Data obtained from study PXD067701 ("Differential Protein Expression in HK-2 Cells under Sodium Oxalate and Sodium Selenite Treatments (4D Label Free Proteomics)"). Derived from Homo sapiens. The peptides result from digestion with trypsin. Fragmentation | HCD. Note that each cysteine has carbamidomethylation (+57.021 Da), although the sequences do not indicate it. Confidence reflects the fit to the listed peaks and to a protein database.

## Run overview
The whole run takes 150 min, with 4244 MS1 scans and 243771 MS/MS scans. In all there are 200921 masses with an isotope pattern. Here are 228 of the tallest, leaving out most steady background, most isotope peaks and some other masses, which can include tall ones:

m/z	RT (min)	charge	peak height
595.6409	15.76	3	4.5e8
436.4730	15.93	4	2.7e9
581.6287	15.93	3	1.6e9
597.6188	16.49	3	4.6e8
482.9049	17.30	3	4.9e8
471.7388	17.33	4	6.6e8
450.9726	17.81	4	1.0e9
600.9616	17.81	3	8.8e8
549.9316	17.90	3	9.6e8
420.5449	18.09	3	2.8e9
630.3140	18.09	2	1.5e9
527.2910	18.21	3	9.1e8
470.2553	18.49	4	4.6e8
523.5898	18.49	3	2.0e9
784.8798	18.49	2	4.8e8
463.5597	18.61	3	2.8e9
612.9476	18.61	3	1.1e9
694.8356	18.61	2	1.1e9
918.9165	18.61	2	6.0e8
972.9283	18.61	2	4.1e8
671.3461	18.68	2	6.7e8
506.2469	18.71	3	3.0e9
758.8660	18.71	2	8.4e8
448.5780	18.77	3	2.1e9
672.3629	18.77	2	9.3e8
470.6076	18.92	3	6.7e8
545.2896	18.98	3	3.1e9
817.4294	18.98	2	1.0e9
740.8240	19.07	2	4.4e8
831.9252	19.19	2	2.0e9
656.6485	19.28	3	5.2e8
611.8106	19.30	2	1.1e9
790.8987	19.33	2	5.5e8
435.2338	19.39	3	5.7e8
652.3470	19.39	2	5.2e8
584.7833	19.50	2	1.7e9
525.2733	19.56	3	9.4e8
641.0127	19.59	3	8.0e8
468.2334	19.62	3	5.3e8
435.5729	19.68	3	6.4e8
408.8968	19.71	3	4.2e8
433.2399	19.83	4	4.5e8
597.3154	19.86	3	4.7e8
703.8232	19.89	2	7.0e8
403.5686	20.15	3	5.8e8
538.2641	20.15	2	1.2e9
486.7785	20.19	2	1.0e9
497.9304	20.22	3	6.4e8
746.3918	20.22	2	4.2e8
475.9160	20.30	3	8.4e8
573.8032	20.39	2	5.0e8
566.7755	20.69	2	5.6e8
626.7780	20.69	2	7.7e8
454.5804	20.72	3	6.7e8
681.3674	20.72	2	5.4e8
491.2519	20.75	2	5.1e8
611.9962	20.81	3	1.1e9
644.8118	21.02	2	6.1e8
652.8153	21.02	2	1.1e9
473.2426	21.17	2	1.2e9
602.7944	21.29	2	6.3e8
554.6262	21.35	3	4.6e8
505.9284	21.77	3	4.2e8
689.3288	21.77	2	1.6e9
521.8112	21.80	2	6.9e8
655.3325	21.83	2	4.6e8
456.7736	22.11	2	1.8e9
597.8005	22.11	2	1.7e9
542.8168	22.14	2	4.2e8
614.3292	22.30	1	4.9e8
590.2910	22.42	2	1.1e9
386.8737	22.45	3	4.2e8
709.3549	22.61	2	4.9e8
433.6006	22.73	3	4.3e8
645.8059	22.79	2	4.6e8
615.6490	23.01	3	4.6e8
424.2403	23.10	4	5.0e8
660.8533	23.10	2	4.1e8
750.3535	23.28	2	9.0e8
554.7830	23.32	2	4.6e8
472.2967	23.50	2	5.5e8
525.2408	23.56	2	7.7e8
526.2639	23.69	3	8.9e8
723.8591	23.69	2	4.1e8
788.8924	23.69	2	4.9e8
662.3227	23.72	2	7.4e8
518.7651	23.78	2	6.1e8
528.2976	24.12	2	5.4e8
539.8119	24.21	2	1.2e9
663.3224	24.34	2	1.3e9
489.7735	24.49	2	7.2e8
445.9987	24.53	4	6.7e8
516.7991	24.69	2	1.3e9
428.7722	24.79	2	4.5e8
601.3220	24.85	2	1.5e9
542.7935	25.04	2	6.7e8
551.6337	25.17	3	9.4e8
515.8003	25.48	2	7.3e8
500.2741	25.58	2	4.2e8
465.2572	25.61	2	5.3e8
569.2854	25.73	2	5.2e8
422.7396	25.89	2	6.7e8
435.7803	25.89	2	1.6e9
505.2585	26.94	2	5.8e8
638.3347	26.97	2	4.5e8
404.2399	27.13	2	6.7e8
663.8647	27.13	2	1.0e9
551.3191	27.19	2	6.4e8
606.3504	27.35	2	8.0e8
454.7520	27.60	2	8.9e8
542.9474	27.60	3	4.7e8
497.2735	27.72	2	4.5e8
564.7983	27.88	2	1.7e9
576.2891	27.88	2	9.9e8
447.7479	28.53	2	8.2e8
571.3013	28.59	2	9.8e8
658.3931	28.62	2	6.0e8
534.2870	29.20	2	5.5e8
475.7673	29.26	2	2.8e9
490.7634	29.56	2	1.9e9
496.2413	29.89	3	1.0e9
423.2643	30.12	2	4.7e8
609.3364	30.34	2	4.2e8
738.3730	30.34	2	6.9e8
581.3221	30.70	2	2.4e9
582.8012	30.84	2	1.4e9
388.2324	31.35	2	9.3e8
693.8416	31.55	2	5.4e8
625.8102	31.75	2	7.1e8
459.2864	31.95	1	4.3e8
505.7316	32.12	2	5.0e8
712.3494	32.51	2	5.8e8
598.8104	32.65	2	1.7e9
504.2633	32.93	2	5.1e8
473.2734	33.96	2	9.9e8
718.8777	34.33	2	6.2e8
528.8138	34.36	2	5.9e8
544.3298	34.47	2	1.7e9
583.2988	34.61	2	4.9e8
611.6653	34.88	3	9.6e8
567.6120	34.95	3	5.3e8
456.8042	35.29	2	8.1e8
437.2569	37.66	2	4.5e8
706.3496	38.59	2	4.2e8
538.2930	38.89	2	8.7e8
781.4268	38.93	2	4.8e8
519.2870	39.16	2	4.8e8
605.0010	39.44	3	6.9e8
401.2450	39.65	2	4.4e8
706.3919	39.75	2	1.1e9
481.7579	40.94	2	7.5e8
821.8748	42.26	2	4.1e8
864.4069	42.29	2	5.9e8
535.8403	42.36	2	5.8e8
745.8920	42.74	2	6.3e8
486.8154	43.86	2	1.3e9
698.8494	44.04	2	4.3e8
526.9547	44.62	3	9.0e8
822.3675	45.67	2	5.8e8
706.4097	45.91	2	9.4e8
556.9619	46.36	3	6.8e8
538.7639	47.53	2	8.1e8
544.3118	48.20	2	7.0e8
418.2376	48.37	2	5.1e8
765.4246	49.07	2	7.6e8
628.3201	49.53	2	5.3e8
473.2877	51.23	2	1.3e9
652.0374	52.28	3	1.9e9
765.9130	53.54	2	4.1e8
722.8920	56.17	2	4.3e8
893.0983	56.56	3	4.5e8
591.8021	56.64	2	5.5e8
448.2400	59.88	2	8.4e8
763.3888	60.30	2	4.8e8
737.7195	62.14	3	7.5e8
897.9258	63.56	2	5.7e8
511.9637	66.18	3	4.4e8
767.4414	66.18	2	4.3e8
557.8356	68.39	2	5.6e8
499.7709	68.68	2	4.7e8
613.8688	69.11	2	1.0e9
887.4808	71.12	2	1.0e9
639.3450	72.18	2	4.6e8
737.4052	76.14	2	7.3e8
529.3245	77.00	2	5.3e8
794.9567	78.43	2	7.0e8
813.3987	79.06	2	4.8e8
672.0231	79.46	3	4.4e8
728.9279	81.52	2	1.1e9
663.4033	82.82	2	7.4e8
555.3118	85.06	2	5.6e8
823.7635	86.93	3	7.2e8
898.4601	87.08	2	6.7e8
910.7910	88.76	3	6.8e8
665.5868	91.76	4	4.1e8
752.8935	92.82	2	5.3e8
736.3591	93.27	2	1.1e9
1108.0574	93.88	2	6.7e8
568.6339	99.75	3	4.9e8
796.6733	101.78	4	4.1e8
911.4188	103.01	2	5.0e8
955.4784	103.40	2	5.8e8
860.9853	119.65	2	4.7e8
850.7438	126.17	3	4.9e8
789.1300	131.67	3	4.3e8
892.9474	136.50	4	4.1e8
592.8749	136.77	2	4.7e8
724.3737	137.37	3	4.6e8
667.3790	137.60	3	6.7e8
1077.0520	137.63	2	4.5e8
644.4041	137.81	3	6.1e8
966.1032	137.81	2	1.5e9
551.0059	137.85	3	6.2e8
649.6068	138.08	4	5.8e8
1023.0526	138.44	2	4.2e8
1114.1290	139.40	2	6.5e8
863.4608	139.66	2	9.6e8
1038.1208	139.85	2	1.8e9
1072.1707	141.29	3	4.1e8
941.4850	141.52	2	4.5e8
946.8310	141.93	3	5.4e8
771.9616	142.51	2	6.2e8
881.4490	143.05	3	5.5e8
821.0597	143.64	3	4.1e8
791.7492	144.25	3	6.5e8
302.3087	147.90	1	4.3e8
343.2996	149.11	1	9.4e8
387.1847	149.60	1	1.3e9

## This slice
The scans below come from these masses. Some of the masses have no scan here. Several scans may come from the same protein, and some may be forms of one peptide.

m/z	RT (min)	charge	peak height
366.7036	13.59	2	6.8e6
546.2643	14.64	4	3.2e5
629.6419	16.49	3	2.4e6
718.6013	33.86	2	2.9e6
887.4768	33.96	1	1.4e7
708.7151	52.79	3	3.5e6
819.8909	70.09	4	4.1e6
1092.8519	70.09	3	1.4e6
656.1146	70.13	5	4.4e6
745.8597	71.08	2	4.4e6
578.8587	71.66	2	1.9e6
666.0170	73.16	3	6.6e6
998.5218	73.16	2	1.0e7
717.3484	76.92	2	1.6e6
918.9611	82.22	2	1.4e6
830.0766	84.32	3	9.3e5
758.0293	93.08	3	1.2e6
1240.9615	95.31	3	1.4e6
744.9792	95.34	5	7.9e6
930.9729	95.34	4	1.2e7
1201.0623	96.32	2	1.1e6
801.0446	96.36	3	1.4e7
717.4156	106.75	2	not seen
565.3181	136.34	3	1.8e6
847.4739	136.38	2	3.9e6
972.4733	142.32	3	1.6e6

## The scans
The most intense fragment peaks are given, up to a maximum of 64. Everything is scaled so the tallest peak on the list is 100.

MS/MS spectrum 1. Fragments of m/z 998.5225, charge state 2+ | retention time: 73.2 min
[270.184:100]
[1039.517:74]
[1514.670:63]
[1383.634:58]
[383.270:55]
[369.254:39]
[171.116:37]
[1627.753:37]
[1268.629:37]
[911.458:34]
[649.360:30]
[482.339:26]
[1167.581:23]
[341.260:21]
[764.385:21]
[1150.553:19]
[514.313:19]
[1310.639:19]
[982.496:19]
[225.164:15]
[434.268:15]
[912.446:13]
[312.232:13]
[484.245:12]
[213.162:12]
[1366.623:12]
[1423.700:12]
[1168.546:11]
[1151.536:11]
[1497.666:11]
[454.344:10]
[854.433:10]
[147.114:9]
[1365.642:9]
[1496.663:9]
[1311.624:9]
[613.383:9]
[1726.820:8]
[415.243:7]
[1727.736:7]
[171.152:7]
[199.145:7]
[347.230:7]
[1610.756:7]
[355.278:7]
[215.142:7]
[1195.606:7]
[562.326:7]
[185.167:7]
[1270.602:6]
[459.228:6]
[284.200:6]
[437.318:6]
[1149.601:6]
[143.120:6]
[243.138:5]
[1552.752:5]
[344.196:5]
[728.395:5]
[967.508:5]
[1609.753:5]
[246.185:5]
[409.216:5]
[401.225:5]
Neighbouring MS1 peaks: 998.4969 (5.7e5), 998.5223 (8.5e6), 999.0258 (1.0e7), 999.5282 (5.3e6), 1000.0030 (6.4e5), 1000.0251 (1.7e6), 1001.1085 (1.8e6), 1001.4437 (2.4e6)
Leading candidate: VAVVLMDTQGAFDSQSTVK
Est. probability: 99%
Explained peaks: 270.184: b3, 1039.517: y10, 383.270: internal AVVL, 369.254: b4, 171.116: b2, 1268.629: y12, 911.458: y8, 649.360: y6, 482.339: b5, 1167.581: y11, 341.260: a4, 764.385: y7, 1150.553: y11-NH3, 982.496: y9, 434.268: y4, 312.232: internal VVL, 213.162: internal VL, 1366.623: y13-NH3, 1497.666: y14-NH3, 454.344: a5, 147.114: y1, 1365.642: y13-H2O, 613.383: b6, 171.152: internal VV-CO, 199.145: internal VV, 347.230: y3, 1610.756: y15-NH3, 562.326: y5, 185.167: internal VL-CO, 143.120: a2, 1609.753: y15-H2O, 246.185: y2
Probable second peptide in the scan: ELTTEIDNNIEQISSYK (2+), giving 243.138: b2, 484.245: y4, 854.433: y7, 1195.606: y10, 1310.639: y11

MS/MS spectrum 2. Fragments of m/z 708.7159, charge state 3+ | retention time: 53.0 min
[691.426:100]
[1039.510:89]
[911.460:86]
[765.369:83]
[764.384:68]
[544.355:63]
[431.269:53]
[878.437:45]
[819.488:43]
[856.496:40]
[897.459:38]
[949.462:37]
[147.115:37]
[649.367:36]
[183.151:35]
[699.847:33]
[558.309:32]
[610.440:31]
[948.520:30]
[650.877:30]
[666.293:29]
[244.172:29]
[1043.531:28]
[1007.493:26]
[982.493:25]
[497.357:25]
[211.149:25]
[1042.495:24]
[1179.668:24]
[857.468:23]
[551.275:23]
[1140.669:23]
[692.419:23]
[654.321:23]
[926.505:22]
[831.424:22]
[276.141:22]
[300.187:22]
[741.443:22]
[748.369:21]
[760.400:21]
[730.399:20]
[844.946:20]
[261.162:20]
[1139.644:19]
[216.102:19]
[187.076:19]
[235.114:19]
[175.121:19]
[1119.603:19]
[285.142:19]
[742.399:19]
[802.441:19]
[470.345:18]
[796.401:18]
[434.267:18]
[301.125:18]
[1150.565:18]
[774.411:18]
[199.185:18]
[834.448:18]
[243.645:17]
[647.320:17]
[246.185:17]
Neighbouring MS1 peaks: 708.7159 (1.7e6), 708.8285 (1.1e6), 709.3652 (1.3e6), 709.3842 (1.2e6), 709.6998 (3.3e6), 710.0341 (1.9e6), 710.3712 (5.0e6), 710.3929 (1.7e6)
Relative to scan 1, this peptide measures about 128.10 Da heavier. Shared peaks include scan 1's y1, y2, y4, y6, y7, y8, y9 and y10. Shifted by that mass: scan 1's b4 to 497.357 (b5 here), b5 to 610.440 (b6 here).
Leading candidate: KVAVVLMDTQGAFDSQSTVK
Est. probability: 90%
Explained peaks: 1039.510: y10, 911.460: y8, 764.384: y7, 856.496: b8, 147.115: y1, 649.367: y6, 610.440: b6, 982.493: y9, 497.357: b5, 211.149: b2-NH3, 434.267: y4, 1150.565: y11-NH3, 246.185: y2

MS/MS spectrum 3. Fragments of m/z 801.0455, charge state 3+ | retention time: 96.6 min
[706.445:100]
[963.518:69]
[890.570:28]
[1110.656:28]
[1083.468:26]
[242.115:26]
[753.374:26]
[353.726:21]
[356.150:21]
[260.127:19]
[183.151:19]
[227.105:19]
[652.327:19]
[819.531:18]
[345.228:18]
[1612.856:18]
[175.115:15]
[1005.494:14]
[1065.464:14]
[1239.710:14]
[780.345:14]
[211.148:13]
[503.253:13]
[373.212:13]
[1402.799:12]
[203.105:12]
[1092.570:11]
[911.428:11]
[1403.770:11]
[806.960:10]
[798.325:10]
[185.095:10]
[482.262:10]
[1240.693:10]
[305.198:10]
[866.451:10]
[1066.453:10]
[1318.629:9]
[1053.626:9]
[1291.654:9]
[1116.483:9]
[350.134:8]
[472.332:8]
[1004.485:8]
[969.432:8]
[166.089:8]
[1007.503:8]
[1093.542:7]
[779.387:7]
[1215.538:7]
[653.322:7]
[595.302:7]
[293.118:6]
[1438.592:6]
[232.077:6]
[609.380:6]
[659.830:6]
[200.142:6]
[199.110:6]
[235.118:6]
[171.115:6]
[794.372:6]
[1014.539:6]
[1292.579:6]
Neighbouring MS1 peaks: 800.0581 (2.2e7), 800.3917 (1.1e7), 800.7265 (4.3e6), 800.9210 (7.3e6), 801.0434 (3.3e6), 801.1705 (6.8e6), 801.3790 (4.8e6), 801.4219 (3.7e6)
Leading candidate: ESGHSNWLGDPEEPLTGFSWR
Est. probability: 90%
Explained peaks: 963.518: y8, 1083.468: b10, 753.374: y6, 356.150: internal PEE, 652.327: y5, 1065.464: b10-H2O, 1092.570: y9, 798.325: b7, 482.262: y8++, 866.451: y7, 1318.629: y11, 595.302: y4, 1438.592: b13, 659.830: y11++
Probable second peptide in the scan: TTGIVM(+15.99)DSGDGVTHTVPIYEGYALPHAILR (4+), giving 203.105: b2, 260.127: b3, 373.212: b4, 706.445: y6, 819.531: y7, 890.570: y8, 1053.626: y9, 1110.656: y10

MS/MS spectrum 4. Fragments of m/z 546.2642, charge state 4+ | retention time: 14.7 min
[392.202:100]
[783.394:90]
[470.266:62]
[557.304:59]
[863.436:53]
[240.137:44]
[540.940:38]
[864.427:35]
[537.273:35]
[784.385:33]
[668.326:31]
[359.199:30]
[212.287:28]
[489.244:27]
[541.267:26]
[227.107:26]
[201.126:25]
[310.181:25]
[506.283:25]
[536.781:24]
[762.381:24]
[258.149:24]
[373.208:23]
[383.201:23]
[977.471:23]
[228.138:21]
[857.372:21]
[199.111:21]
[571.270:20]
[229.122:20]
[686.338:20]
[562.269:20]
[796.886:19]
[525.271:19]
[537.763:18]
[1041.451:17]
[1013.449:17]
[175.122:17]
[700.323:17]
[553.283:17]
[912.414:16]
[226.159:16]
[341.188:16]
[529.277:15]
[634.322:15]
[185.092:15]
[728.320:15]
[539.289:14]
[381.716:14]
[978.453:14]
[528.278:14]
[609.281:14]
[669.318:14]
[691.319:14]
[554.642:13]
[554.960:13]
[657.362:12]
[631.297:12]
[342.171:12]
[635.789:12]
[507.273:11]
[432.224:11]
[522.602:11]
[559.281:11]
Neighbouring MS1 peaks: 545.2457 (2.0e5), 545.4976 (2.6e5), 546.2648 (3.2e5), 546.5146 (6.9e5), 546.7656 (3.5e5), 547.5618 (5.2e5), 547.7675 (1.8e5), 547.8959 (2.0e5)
Leading candidate: EKTPSPKEEDEEPESPPEK
Est. probability: 90%
Explained peaks: 392.202: y7++, 783.394: y7, 470.266: y4, 557.304: y5, 240.137: b2-H2O, 668.326: y6-H2O, 359.199: b3, 258.149: b2, 373.208: y3, 383.201: y7-H2O++, 571.270: b10++, 686.338: y6, 562.269: b10-H2O++, 525.271: b5-H2O, 700.323: b12++, 912.414: y8, 341.188: b3-H2O, 728.320: internal PKEEDE, 539.289: y5-H2O, 669.318: y6-NH3, 691.319: b12-H2O++, 342.171: b3-NH3, 635.789: b11++

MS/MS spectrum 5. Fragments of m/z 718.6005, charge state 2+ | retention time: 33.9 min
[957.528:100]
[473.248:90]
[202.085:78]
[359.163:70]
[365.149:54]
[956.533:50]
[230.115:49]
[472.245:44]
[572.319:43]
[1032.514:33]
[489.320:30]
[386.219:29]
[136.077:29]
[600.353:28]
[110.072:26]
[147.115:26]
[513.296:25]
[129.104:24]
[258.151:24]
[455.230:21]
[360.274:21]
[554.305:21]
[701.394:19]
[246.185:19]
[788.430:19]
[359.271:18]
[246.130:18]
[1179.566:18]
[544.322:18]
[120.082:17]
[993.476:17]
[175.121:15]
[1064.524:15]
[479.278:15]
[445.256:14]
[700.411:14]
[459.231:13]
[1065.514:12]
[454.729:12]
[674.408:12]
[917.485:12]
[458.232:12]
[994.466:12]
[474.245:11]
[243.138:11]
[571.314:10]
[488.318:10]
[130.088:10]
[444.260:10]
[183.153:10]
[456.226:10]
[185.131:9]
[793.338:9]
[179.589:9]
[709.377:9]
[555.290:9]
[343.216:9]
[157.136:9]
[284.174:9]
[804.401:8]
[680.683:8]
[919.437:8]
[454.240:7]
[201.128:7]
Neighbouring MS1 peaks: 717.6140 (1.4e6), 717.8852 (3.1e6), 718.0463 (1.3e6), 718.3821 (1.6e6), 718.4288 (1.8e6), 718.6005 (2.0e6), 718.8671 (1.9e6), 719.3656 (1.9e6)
Leading candidate: no peptide assigned

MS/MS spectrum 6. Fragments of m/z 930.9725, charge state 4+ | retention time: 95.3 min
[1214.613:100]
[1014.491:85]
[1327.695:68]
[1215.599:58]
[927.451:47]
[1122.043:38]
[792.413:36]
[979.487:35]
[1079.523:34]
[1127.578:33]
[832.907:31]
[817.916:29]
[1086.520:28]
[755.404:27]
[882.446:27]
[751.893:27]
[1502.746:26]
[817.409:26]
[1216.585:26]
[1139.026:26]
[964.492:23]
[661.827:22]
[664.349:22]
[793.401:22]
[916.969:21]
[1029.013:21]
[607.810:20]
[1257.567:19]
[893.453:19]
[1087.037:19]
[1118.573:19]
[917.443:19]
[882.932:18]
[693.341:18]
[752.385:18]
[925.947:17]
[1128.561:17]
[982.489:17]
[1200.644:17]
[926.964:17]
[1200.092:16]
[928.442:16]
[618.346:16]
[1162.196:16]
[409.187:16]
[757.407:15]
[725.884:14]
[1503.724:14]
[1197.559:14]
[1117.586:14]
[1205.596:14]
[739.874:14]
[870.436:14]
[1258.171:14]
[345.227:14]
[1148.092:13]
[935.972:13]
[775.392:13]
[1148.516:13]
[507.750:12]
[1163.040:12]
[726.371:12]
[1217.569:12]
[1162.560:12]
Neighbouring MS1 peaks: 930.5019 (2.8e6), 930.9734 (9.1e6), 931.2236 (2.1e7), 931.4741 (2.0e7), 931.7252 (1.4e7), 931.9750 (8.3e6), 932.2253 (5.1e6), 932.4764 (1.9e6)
Leading candidate: HVGDLGNVTADKDGVADVSIEDSVISLSGDHCIIGR
Est. probability: 99%
Explained peaks: 1214.613: y11, 1014.491: y9, 1327.695: y12, 927.451: y8, 1122.043: y21++, 792.413: b8, 979.487: y18++, 1079.523: b11, 1127.578: y10, 832.907: b17++, 1086.520: y20++, 755.404: y6, 882.446: b18++, 1139.026: b23-H2O++, 964.492: b10, 661.827: b13++, 664.349: y12++, 916.969: b19-H2O++, 1029.013: y19++, 607.810: y11++, 893.453: b9, 917.443: b19-NH3++, 693.341: b7, 925.947: b19++, 982.489: b20++, 926.964: y17-H2O++, 1200.092: y23++, 618.346: y5, 409.187: b4, 757.407: y14++, 1197.559: y11-NH3, 739.874: b15++, 870.436: y7, 345.227: y3, 935.972: y17++, 775.392: b16++, 507.750: y9++

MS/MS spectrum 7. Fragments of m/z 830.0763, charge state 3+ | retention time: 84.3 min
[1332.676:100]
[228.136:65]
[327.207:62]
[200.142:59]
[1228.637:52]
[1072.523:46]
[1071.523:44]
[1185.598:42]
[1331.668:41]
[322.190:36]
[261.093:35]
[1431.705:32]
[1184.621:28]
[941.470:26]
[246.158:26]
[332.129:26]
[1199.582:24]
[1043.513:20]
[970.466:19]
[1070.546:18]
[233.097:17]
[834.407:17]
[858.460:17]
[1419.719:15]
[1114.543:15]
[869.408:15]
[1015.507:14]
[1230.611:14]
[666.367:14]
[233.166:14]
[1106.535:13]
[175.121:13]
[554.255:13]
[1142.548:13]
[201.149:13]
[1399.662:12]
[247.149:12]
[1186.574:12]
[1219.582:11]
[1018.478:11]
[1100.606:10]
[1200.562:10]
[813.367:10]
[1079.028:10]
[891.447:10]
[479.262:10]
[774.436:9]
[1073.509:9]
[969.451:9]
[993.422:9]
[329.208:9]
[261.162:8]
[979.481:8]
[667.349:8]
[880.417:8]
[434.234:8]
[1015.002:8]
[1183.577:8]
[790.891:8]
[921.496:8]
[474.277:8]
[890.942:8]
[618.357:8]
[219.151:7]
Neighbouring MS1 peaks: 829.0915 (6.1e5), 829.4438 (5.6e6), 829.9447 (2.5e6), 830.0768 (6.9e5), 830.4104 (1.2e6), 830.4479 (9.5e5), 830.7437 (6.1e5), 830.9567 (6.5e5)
Leading candidate: MEAAGFTISGASHPICPVMLGDAR
Est. probability: 99%
Explained peaks: 1228.637: y11, 261.093: b2, 941.470: y18++, 246.158: y2, 332.129: b3, 1043.513: y20++, 970.466: b19-H2O++, 233.097: a2, 834.407: y16++, 858.460: y8, 1114.543: y22++, 1015.507: y19++ isotope, 175.121: y1, 1018.478: y9, 1079.028: y21++, 891.447: y17++ isotope, 1015.002: y19++, 790.891: y15++, 890.942: y17++

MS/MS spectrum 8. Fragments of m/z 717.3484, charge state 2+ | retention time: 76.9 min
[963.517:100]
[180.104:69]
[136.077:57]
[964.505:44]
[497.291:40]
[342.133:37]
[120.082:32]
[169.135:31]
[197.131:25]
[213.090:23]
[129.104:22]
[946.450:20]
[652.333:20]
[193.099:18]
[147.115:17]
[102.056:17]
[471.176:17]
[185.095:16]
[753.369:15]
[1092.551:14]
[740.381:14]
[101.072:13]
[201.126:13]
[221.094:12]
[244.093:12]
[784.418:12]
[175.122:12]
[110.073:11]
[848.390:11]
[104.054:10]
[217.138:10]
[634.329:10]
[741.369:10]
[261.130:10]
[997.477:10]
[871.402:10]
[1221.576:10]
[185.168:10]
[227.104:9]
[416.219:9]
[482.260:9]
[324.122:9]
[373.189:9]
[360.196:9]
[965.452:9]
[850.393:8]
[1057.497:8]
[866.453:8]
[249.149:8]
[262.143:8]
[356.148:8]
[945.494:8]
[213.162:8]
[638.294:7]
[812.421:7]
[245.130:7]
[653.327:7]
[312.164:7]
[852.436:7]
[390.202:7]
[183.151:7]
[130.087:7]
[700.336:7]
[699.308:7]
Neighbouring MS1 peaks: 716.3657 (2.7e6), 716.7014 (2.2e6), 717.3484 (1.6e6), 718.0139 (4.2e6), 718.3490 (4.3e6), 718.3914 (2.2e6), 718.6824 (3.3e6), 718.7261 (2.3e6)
Against scan 3, this peptide measures about 967.43 Da lighter. Recurring here: that scan's y5, y6, y7, y8, y8++ and y9.
Leading candidate: DPEEPLTGFSWR
Est. probability: 99%
Explained peaks: 963.517: y8, 342.133: b3, 120.082: imm. F, 213.090: b2, 652.333: y5, 102.056: imm. E, 471.176: b4, 185.095: a2, 753.369: y6, 1092.551: y9, 175.122: y1, 1221.576: y10, 482.260: y8++, 324.122: b3-H2O, 866.453: y7, 356.148: internal PEE, 945.494: y8-H2O

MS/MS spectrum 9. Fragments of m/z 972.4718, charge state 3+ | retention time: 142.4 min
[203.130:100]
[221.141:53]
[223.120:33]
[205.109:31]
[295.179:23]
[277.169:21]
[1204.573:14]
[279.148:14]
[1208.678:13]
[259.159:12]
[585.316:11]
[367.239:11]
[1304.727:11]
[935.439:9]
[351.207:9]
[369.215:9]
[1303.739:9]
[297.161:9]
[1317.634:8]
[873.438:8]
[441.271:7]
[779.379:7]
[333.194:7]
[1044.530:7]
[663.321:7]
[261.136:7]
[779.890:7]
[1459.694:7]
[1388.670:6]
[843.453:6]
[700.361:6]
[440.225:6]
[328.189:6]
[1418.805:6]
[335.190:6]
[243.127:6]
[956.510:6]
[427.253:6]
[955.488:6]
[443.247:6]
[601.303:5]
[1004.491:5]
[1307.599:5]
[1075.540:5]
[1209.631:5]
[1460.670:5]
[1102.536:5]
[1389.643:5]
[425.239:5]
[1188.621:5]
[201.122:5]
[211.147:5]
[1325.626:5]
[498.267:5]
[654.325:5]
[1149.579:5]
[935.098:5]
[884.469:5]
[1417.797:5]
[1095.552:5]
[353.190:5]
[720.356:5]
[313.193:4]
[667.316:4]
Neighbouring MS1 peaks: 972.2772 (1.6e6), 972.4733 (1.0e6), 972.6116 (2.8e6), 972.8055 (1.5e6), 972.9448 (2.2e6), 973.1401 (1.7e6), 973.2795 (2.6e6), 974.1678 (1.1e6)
Leading candidate: LPGGN(+0.98)GPSVLSDETMAAICCALHEVTSK
Est. probability: 85%
Lower-ranked matches: other (confidence 15%)
Explained peaks: 1317.634: y11, 1044.530: y9, 663.321: b8-H2O, 1459.694: y13, 1388.670: y12, 700.361: y6, 335.190: y3, 1307.599: b14-H2O, 211.147: b2, 1325.626: b14, 884.469: y8, 1095.552: b12

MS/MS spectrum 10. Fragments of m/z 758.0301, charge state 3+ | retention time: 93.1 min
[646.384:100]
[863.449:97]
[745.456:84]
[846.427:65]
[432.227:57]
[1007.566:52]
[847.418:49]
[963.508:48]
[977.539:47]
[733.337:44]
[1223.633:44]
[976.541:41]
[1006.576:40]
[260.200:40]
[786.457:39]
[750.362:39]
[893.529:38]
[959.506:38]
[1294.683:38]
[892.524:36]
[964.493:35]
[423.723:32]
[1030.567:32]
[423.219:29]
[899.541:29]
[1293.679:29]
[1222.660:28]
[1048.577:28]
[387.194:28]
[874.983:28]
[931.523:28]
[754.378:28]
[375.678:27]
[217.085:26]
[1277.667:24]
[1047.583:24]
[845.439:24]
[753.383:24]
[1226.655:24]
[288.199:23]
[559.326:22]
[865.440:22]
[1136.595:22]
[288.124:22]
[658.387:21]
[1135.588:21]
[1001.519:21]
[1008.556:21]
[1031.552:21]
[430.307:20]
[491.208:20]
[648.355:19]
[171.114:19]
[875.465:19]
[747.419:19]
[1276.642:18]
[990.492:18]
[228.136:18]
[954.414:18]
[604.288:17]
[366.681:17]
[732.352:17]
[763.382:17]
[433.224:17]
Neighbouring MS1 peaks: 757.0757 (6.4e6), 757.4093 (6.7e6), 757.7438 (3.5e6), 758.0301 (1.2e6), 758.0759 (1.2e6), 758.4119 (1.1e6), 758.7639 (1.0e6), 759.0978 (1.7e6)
Relative to scan 3, the neutral mass is about 129.05 Da lighter. The peaks in common include scan 3's y6 and y8. Moved by the same mass: that scan's b10 to 954.414 (b9 here).
Leading candidate: SGHSNWLGDPEEPLTGFSWR
Est. probability: 60%
Lower-ranked matches: other (confidence 40%)
Explained peaks: 963.508: y8, 753.383: y6, 954.414: b9

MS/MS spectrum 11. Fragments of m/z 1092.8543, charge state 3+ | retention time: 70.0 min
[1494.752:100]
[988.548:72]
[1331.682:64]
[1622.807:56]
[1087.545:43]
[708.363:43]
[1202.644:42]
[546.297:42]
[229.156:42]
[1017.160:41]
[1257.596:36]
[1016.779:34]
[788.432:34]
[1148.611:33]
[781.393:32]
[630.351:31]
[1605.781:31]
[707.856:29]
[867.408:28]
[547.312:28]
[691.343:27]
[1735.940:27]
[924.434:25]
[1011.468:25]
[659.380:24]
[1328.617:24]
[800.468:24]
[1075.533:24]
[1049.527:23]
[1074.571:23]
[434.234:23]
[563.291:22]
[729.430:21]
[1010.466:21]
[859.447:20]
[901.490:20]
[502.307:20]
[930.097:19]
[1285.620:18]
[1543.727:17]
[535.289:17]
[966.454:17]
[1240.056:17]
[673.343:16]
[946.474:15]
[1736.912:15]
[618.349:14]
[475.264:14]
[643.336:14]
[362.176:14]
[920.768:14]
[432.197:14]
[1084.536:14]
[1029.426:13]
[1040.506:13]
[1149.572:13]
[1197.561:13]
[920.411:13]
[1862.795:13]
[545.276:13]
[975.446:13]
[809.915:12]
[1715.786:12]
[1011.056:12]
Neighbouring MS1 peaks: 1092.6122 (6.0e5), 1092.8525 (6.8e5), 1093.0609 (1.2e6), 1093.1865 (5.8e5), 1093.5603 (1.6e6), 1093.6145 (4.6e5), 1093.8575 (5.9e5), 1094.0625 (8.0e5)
Leading candidate: GLTEGLHGFHVHEFGDNTAGCTSAGPHFNPL
Est. probability: 90%
Explained peaks: 708.363: b7, 229.156: y2, 781.393: y7, 707.856: b13++, 867.408: b16++, 924.434: b17++, 1328.617: y13, 1049.527: b10, 1010.466: b19++, 1285.620: b12, 1543.727: b14-H2O, 966.454: b18-NH3++, 1240.056: b24-NH3++, 643.336: b12++, 1040.506: y10, 1862.795: y18, 1715.786: b16-H2O

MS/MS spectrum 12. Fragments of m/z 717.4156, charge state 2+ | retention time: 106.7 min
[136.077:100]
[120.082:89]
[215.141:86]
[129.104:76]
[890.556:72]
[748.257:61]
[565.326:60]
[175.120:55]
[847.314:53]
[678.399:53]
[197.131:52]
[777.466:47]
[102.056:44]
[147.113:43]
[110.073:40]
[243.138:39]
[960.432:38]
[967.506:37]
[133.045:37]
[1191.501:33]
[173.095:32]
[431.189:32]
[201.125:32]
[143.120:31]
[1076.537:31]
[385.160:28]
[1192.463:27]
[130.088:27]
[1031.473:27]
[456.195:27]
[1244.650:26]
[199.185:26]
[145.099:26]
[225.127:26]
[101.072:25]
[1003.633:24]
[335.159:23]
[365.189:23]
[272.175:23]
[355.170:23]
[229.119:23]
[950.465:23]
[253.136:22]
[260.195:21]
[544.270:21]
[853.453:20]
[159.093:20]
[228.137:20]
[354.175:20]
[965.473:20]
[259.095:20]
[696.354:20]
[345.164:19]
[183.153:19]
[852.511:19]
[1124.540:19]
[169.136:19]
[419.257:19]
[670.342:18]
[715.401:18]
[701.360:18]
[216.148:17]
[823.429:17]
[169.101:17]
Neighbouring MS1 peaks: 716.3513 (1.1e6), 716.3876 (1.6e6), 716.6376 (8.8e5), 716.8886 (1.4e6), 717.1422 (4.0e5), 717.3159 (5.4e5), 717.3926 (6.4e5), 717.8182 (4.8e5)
Leading candidate: TAEEILVLGGYLR
Est. probability: 99%
Explained peaks: 136.077: imm. Y, 890.556: y8, 175.120: y1, 678.399: y6, 777.466: y7, 102.056: imm. E, 173.095: b2, 431.189: b4, 145.099: a2, 1003.633: y9, 544.270: b5, 228.137: internal LGG

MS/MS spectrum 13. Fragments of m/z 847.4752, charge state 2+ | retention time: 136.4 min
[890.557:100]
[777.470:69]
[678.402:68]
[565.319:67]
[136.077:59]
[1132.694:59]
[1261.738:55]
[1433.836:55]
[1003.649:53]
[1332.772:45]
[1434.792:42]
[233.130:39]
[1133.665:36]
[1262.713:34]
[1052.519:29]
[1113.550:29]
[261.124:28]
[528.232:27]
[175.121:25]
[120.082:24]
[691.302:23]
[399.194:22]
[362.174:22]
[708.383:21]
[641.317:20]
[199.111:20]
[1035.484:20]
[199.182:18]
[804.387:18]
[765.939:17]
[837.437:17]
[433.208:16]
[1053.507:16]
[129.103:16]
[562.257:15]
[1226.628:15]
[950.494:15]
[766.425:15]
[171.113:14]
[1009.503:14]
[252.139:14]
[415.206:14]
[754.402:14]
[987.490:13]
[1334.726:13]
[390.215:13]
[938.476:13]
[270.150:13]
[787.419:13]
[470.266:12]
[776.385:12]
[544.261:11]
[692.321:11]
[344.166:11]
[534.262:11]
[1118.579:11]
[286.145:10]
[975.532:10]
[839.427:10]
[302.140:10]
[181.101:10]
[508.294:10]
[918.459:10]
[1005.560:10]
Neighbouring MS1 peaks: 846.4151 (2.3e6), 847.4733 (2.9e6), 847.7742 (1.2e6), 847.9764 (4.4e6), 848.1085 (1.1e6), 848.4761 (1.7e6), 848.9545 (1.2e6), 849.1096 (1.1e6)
Against scan 12, the neutral mass is about 260.12 Da heavier. Shared peaks include that scan's y1, y6, y7, y8 and y9. Moved by the same mass: scan 12's b4 to 691.302 (b6 here), b5 to 804.387 (b7 here).
Leading candidate: YPTAEEILVLGGYLR
Est. probability: 99%
Explained peaks: 890.557: y8, 777.470: y7, 678.402: y6, 565.319: y5, 136.077: imm. Y, 1132.694: y10, 1261.738: y11, 1003.649: y9, 1332.772: y12, 233.130: a2, 261.124: b2, 175.121: y1, 691.302: b6, 399.194: internal PTAE, 362.174: b3, 199.111: internal PT, 804.387: b7, 765.939: y14++, 562.257: b5, 171.113: internal LG, 252.139: internal PTA-H2O, 415.206: b4-H2O, 270.150: internal PTA, 344.166: b3-H2O, 534.262: a5, 302.140: internal TAE, 181.101: internal PT-H2O, 508.294: y4

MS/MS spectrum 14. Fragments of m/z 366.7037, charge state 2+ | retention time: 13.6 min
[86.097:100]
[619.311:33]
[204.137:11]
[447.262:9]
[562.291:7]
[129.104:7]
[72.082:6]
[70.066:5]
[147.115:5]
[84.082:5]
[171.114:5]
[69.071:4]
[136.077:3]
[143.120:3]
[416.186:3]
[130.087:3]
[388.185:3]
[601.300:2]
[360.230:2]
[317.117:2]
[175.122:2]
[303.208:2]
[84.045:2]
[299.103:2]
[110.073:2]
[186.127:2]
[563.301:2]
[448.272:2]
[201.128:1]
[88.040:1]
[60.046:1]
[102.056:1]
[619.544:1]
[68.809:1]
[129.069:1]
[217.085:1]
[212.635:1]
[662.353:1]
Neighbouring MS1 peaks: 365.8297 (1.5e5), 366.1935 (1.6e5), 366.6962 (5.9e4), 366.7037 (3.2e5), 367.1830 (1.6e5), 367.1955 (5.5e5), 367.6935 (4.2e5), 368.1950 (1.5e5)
Leading candidate: IGDSGVGK
Est. probability: 50%
Lower-ranked matches: LGDSGVGK (confidence 50%)
These differ only by I and L, which have the same mass.
Explained peaks (best match): 86.097: imm. L/I, 619.311: y7, 204.137: y2, 447.262: y5, 562.291: y6, 129.104: y1-H2O, 72.082: imm. V, 147.115: y1, 84.082: imm. K-NH3, 171.114: b2, 143.120: a2, 130.087: y1-NH3, 601.300: y7-H2O, 360.230: y4, 303.208: y3, 186.127: y2-H2O, 88.040: imm. D, 60.046: imm. S

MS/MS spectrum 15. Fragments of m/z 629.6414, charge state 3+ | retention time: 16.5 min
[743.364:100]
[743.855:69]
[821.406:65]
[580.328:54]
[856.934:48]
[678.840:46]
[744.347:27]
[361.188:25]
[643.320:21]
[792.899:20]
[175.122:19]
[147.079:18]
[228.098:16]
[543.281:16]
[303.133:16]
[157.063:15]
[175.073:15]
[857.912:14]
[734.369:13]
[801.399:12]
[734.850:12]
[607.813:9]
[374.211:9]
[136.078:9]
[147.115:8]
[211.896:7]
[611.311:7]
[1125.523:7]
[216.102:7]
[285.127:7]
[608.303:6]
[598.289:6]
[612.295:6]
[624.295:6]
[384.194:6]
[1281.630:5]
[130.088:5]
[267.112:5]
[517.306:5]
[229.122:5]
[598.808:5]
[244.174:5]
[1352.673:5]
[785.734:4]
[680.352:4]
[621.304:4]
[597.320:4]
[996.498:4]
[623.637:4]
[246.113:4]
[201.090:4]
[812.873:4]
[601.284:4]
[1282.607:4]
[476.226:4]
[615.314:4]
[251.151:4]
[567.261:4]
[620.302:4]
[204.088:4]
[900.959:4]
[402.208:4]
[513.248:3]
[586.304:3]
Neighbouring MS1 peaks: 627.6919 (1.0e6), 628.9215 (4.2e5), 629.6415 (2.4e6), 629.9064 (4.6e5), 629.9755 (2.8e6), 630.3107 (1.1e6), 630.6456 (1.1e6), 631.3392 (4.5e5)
Leading candidate: SSAGVEAAEQRPVEDGER
Est. probability: 99%
Explained peaks: 743.364: y13++, 821.406: y15++, 856.934: y16++, 678.840: y12++, 361.188: y3, 643.320: y11++, 792.899: y14++, 175.122: y1, 147.079: a2, 228.098: b3-H2O, 543.281: y9++, 303.133: b4, 157.063: b2-H2O, 175.073: b2, 734.369: y13-H2O++, 801.399: y7, 734.850: y13-NH3++, 374.211: a5, 216.102: internal SAG, 285.127: b4-H2O, 384.194: b5-H2O, 229.122: internal VE, 623.637: prec-H2O+++, 246.113: b3, 201.090: internal EA, 476.226: y4, 402.208: b5

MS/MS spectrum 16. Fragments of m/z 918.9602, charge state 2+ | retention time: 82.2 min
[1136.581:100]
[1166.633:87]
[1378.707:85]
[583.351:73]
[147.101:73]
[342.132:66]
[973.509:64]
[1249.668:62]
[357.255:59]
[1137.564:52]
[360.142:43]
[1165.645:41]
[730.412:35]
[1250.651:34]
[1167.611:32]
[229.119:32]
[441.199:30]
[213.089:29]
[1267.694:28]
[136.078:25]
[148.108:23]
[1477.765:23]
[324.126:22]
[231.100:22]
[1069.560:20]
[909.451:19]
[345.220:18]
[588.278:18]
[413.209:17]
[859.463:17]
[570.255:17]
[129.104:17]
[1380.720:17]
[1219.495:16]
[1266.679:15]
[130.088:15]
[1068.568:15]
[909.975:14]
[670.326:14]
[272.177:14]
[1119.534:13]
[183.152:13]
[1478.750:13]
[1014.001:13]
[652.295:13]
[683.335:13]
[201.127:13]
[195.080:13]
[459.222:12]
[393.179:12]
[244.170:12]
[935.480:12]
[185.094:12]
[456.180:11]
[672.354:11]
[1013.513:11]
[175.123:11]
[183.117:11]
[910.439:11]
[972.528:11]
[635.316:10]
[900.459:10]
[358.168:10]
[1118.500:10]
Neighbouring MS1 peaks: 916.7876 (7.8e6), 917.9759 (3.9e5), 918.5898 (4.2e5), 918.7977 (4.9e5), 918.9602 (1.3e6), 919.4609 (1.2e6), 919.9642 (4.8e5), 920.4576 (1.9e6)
Leading candidate: ETEVELYNEFPEPIK
Est. probability: 99%
Explained peaks: 1136.581: y9, 1378.707: y11, 583.351: y5, 342.132: b3-H2O, 973.509: y8, 1249.668: y10, 357.255: y3, 360.142: b3, 730.412: y6, 229.119: internal EV, 441.199: b4-H2O, 213.089: b2-H2O, 136.078: imm. Y, 1477.765: y12, 231.100: b2, 859.463: y7, 570.255: b5-H2O, 129.104: y1-H2O, 130.088: y1-NH3, 1119.534: y9-NH3, 683.335: b6-H2O, 201.127: internal EV-CO, 459.222: b4, 910.439: prec-NH3++

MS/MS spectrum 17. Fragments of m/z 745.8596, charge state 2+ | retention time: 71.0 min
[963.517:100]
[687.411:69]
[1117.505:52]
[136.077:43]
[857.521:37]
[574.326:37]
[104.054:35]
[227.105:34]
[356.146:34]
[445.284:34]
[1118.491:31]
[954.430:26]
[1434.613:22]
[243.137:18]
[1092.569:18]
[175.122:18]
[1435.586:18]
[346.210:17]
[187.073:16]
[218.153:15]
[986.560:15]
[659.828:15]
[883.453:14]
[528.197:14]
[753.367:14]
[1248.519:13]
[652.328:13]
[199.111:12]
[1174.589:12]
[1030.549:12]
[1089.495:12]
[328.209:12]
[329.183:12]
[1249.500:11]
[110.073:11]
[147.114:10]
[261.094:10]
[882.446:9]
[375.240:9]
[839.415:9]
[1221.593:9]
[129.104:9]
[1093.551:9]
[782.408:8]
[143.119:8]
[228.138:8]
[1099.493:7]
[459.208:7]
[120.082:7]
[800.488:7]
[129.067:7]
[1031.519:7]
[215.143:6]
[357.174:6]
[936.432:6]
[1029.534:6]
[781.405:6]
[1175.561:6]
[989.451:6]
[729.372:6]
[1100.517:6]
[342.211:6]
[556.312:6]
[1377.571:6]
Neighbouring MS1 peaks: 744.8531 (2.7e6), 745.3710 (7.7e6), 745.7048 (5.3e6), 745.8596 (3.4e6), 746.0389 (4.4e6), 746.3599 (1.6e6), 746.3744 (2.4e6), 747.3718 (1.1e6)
Compared with scan 8, the neutral mass is about 57.02 Da heavier. Recurring here: scan 8's y1, y5, y6, y8, y9 and y10. Shifted by that mass: scan 8's b4 to 528.197 (b5 here).
Leading candidate: GDPEEPLTGFSWR
Est. probability: 99%
Explained peaks: 963.517: y8, 1092.569: y9, 175.122: y1, 659.828: y11++, 528.197: b5, 753.367: y6, 652.328: y5, 1221.593: y10, 120.082: imm. F

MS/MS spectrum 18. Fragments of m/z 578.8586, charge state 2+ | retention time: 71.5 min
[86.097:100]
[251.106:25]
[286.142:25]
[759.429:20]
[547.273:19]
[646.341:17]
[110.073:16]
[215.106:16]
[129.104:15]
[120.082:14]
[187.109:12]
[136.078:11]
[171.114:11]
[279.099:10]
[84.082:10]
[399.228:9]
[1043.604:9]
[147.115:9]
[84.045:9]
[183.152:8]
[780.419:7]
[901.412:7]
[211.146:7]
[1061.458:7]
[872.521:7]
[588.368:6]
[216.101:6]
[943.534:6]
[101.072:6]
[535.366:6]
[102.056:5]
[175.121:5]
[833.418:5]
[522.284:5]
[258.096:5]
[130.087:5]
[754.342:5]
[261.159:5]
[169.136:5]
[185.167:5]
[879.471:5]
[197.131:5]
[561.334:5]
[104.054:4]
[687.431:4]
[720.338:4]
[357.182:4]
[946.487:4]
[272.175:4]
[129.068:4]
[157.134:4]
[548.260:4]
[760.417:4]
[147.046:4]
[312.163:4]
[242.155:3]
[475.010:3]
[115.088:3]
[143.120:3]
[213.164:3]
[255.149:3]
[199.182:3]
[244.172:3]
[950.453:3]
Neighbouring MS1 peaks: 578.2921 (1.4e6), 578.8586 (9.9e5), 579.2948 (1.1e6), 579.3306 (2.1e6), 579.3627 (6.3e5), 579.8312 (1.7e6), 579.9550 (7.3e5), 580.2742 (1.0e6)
Leading candidate: IGADLVLQISK
Est. probability: 80%
Lower-ranked matches: other (confidence 20%)
Explained peaks: 86.097: imm. L/I, 129.104: y1-H2O, 171.114: b2, 84.082: imm. K-NH3, 399.228: internal ADLV, 1043.604: y10, 147.115: y1, 84.045: imm. Q-NH3, 588.368: y5, 101.072: imm. Q, 130.087: y1-NH3, 687.431: y6, 357.182: b4, 143.120: a2

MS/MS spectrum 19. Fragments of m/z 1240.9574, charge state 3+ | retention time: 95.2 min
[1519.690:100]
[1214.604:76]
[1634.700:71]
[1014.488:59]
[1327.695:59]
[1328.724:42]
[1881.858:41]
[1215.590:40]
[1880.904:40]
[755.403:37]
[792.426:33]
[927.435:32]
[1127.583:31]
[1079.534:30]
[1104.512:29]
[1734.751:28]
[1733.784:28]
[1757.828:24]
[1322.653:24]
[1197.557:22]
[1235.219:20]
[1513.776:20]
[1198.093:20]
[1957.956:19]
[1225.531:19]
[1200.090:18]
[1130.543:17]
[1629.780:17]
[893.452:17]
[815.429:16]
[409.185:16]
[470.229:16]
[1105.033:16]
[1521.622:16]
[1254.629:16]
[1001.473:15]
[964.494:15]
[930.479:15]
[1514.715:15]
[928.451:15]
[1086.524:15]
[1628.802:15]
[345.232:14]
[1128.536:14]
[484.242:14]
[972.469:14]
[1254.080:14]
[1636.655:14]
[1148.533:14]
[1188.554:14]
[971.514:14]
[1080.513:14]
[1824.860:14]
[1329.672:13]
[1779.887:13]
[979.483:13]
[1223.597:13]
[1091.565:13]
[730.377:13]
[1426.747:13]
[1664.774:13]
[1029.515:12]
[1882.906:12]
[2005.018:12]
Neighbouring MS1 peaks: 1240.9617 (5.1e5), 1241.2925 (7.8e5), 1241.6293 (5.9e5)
The same neutral mass as scan 6, in a different charge state and at about the same time. Shared peaks include scan 6's y8, y9, y10, y11, y12, y18++, y20++ and y23++.
Leading candidate: HVGDLGNVTADKDGVADVSIEDSVISLSGDHCIIGR
Est. probability: 90%
Explained peaks: 1214.604: y11, 1014.488: y9, 1327.695: y12, 755.403: y6, 927.435: y8, 1127.583: y10, 1104.512: b22++, 1757.828: y16, 1322.653: b13, 1197.557: b24++, 1513.776: y14, 1957.956: y18, 1200.090: y23++, 893.452: b9, 409.185: b4, 964.494: b10, 1086.524: y20++, 1628.802: y15, 1188.554: b24-H2O++, 979.483: y18++, 1426.747: y13, 1664.774: b17

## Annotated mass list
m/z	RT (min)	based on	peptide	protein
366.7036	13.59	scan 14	IGDSGVGK (I or L uncertain)	RAB7A (or a close relative)
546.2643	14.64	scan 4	EKTPSPKEEDEEPESPPEK	NUCKS1
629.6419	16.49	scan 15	SSAGVEAAEQRPVEDGER	PPP1R18
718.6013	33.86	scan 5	no label	-
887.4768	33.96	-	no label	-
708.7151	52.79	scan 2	KVAVVLMDTQGAFDSQSTVK	ATL3
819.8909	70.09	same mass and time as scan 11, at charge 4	GLTEGLHGFHVHEFGDNTAGCTSAGPHFNPL	SOD1
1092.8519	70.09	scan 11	GLTEGLHGFHVHEFGDNTAGCTSAGPHFNPL	SOD1
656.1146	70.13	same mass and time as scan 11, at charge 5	GLTEGLHGFHVHEFGDNTAGCTSAGPHFNPL	SOD1
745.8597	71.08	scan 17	GDPEEPLTGFSWR	ATL3
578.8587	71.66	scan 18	IGADLVLQISK (uncertain)	SORD, if the peptide is right
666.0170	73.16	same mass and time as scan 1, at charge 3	VAVVLMDTQGAFDSQSTVK	ATL3
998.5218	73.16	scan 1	VAVVLMDTQGAFDSQSTVK	ATL3
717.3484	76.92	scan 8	DPEEPLTGFSWR	ATL3
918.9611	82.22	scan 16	ETEVELYNEFPEPIK	RAB7A
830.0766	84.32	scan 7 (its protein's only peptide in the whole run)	MEAAGFTISGASHPICPVMLGDAR	GCAT (rests on one peptide)
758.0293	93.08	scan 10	SGHSNWLGDPEEPLTGFSWR (uncertain)	ATL3, if the peptide is right
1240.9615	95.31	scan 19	HVGDLGNVTADKDGVADVSIEDSVISLSGDHCIIGR	SOD1
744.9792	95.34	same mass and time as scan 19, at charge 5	HVGDLGNVTADKDGVADVSIEDSVISLSGDHCIIGR	SOD1
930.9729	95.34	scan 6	HVGDLGNVTADKDGVADVSIEDSVISLSGDHCIIGR	SOD1
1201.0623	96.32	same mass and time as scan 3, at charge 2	ESGHSNWLGDPEEPLTGFSWR	ATL3
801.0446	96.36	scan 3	ESGHSNWLGDPEEPLTGFSWR	ATL3
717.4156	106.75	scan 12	TAEEILVLGGYLR	PPP1R18
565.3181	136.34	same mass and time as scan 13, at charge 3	YPTAEEILVLGGYLR	PPP1R18
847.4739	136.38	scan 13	YPTAEEILVLGGYLR	PPP1R18
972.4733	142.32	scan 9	LPGGN(+0.98)GPSVLSDETMAAICCALHEVTSK	PKP4

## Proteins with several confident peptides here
- Scans 1, 2, 3, 8 and 17: 5 peptides of Atlastin-3 (ATL3, Q6DD88). These scans cover residues 89-109 and 135-154 of its 541 residues. Scan 10 may belong here too.
- Scans 6, 11 and 19: 2 peptides of Superoxide dismutase [Cu-Zn] (SOD1, P00441). These scans cover residues 38-68 and 81-116 of its 154 residues.
- Scans 12, 13 and 15: 3 peptides of Phostensin (PPP1R18, Q6NYC8). These scans cover residues 307-324 and 506-520 of its 613 residues.
- Scans 14 and 16: 2 peptides of Ras-related protein Rab-7a (RAB7A, P51149). These scans cover residues 14-21 and 177-191 of its 207 residues. 1 of the peptides could also come from a close relative.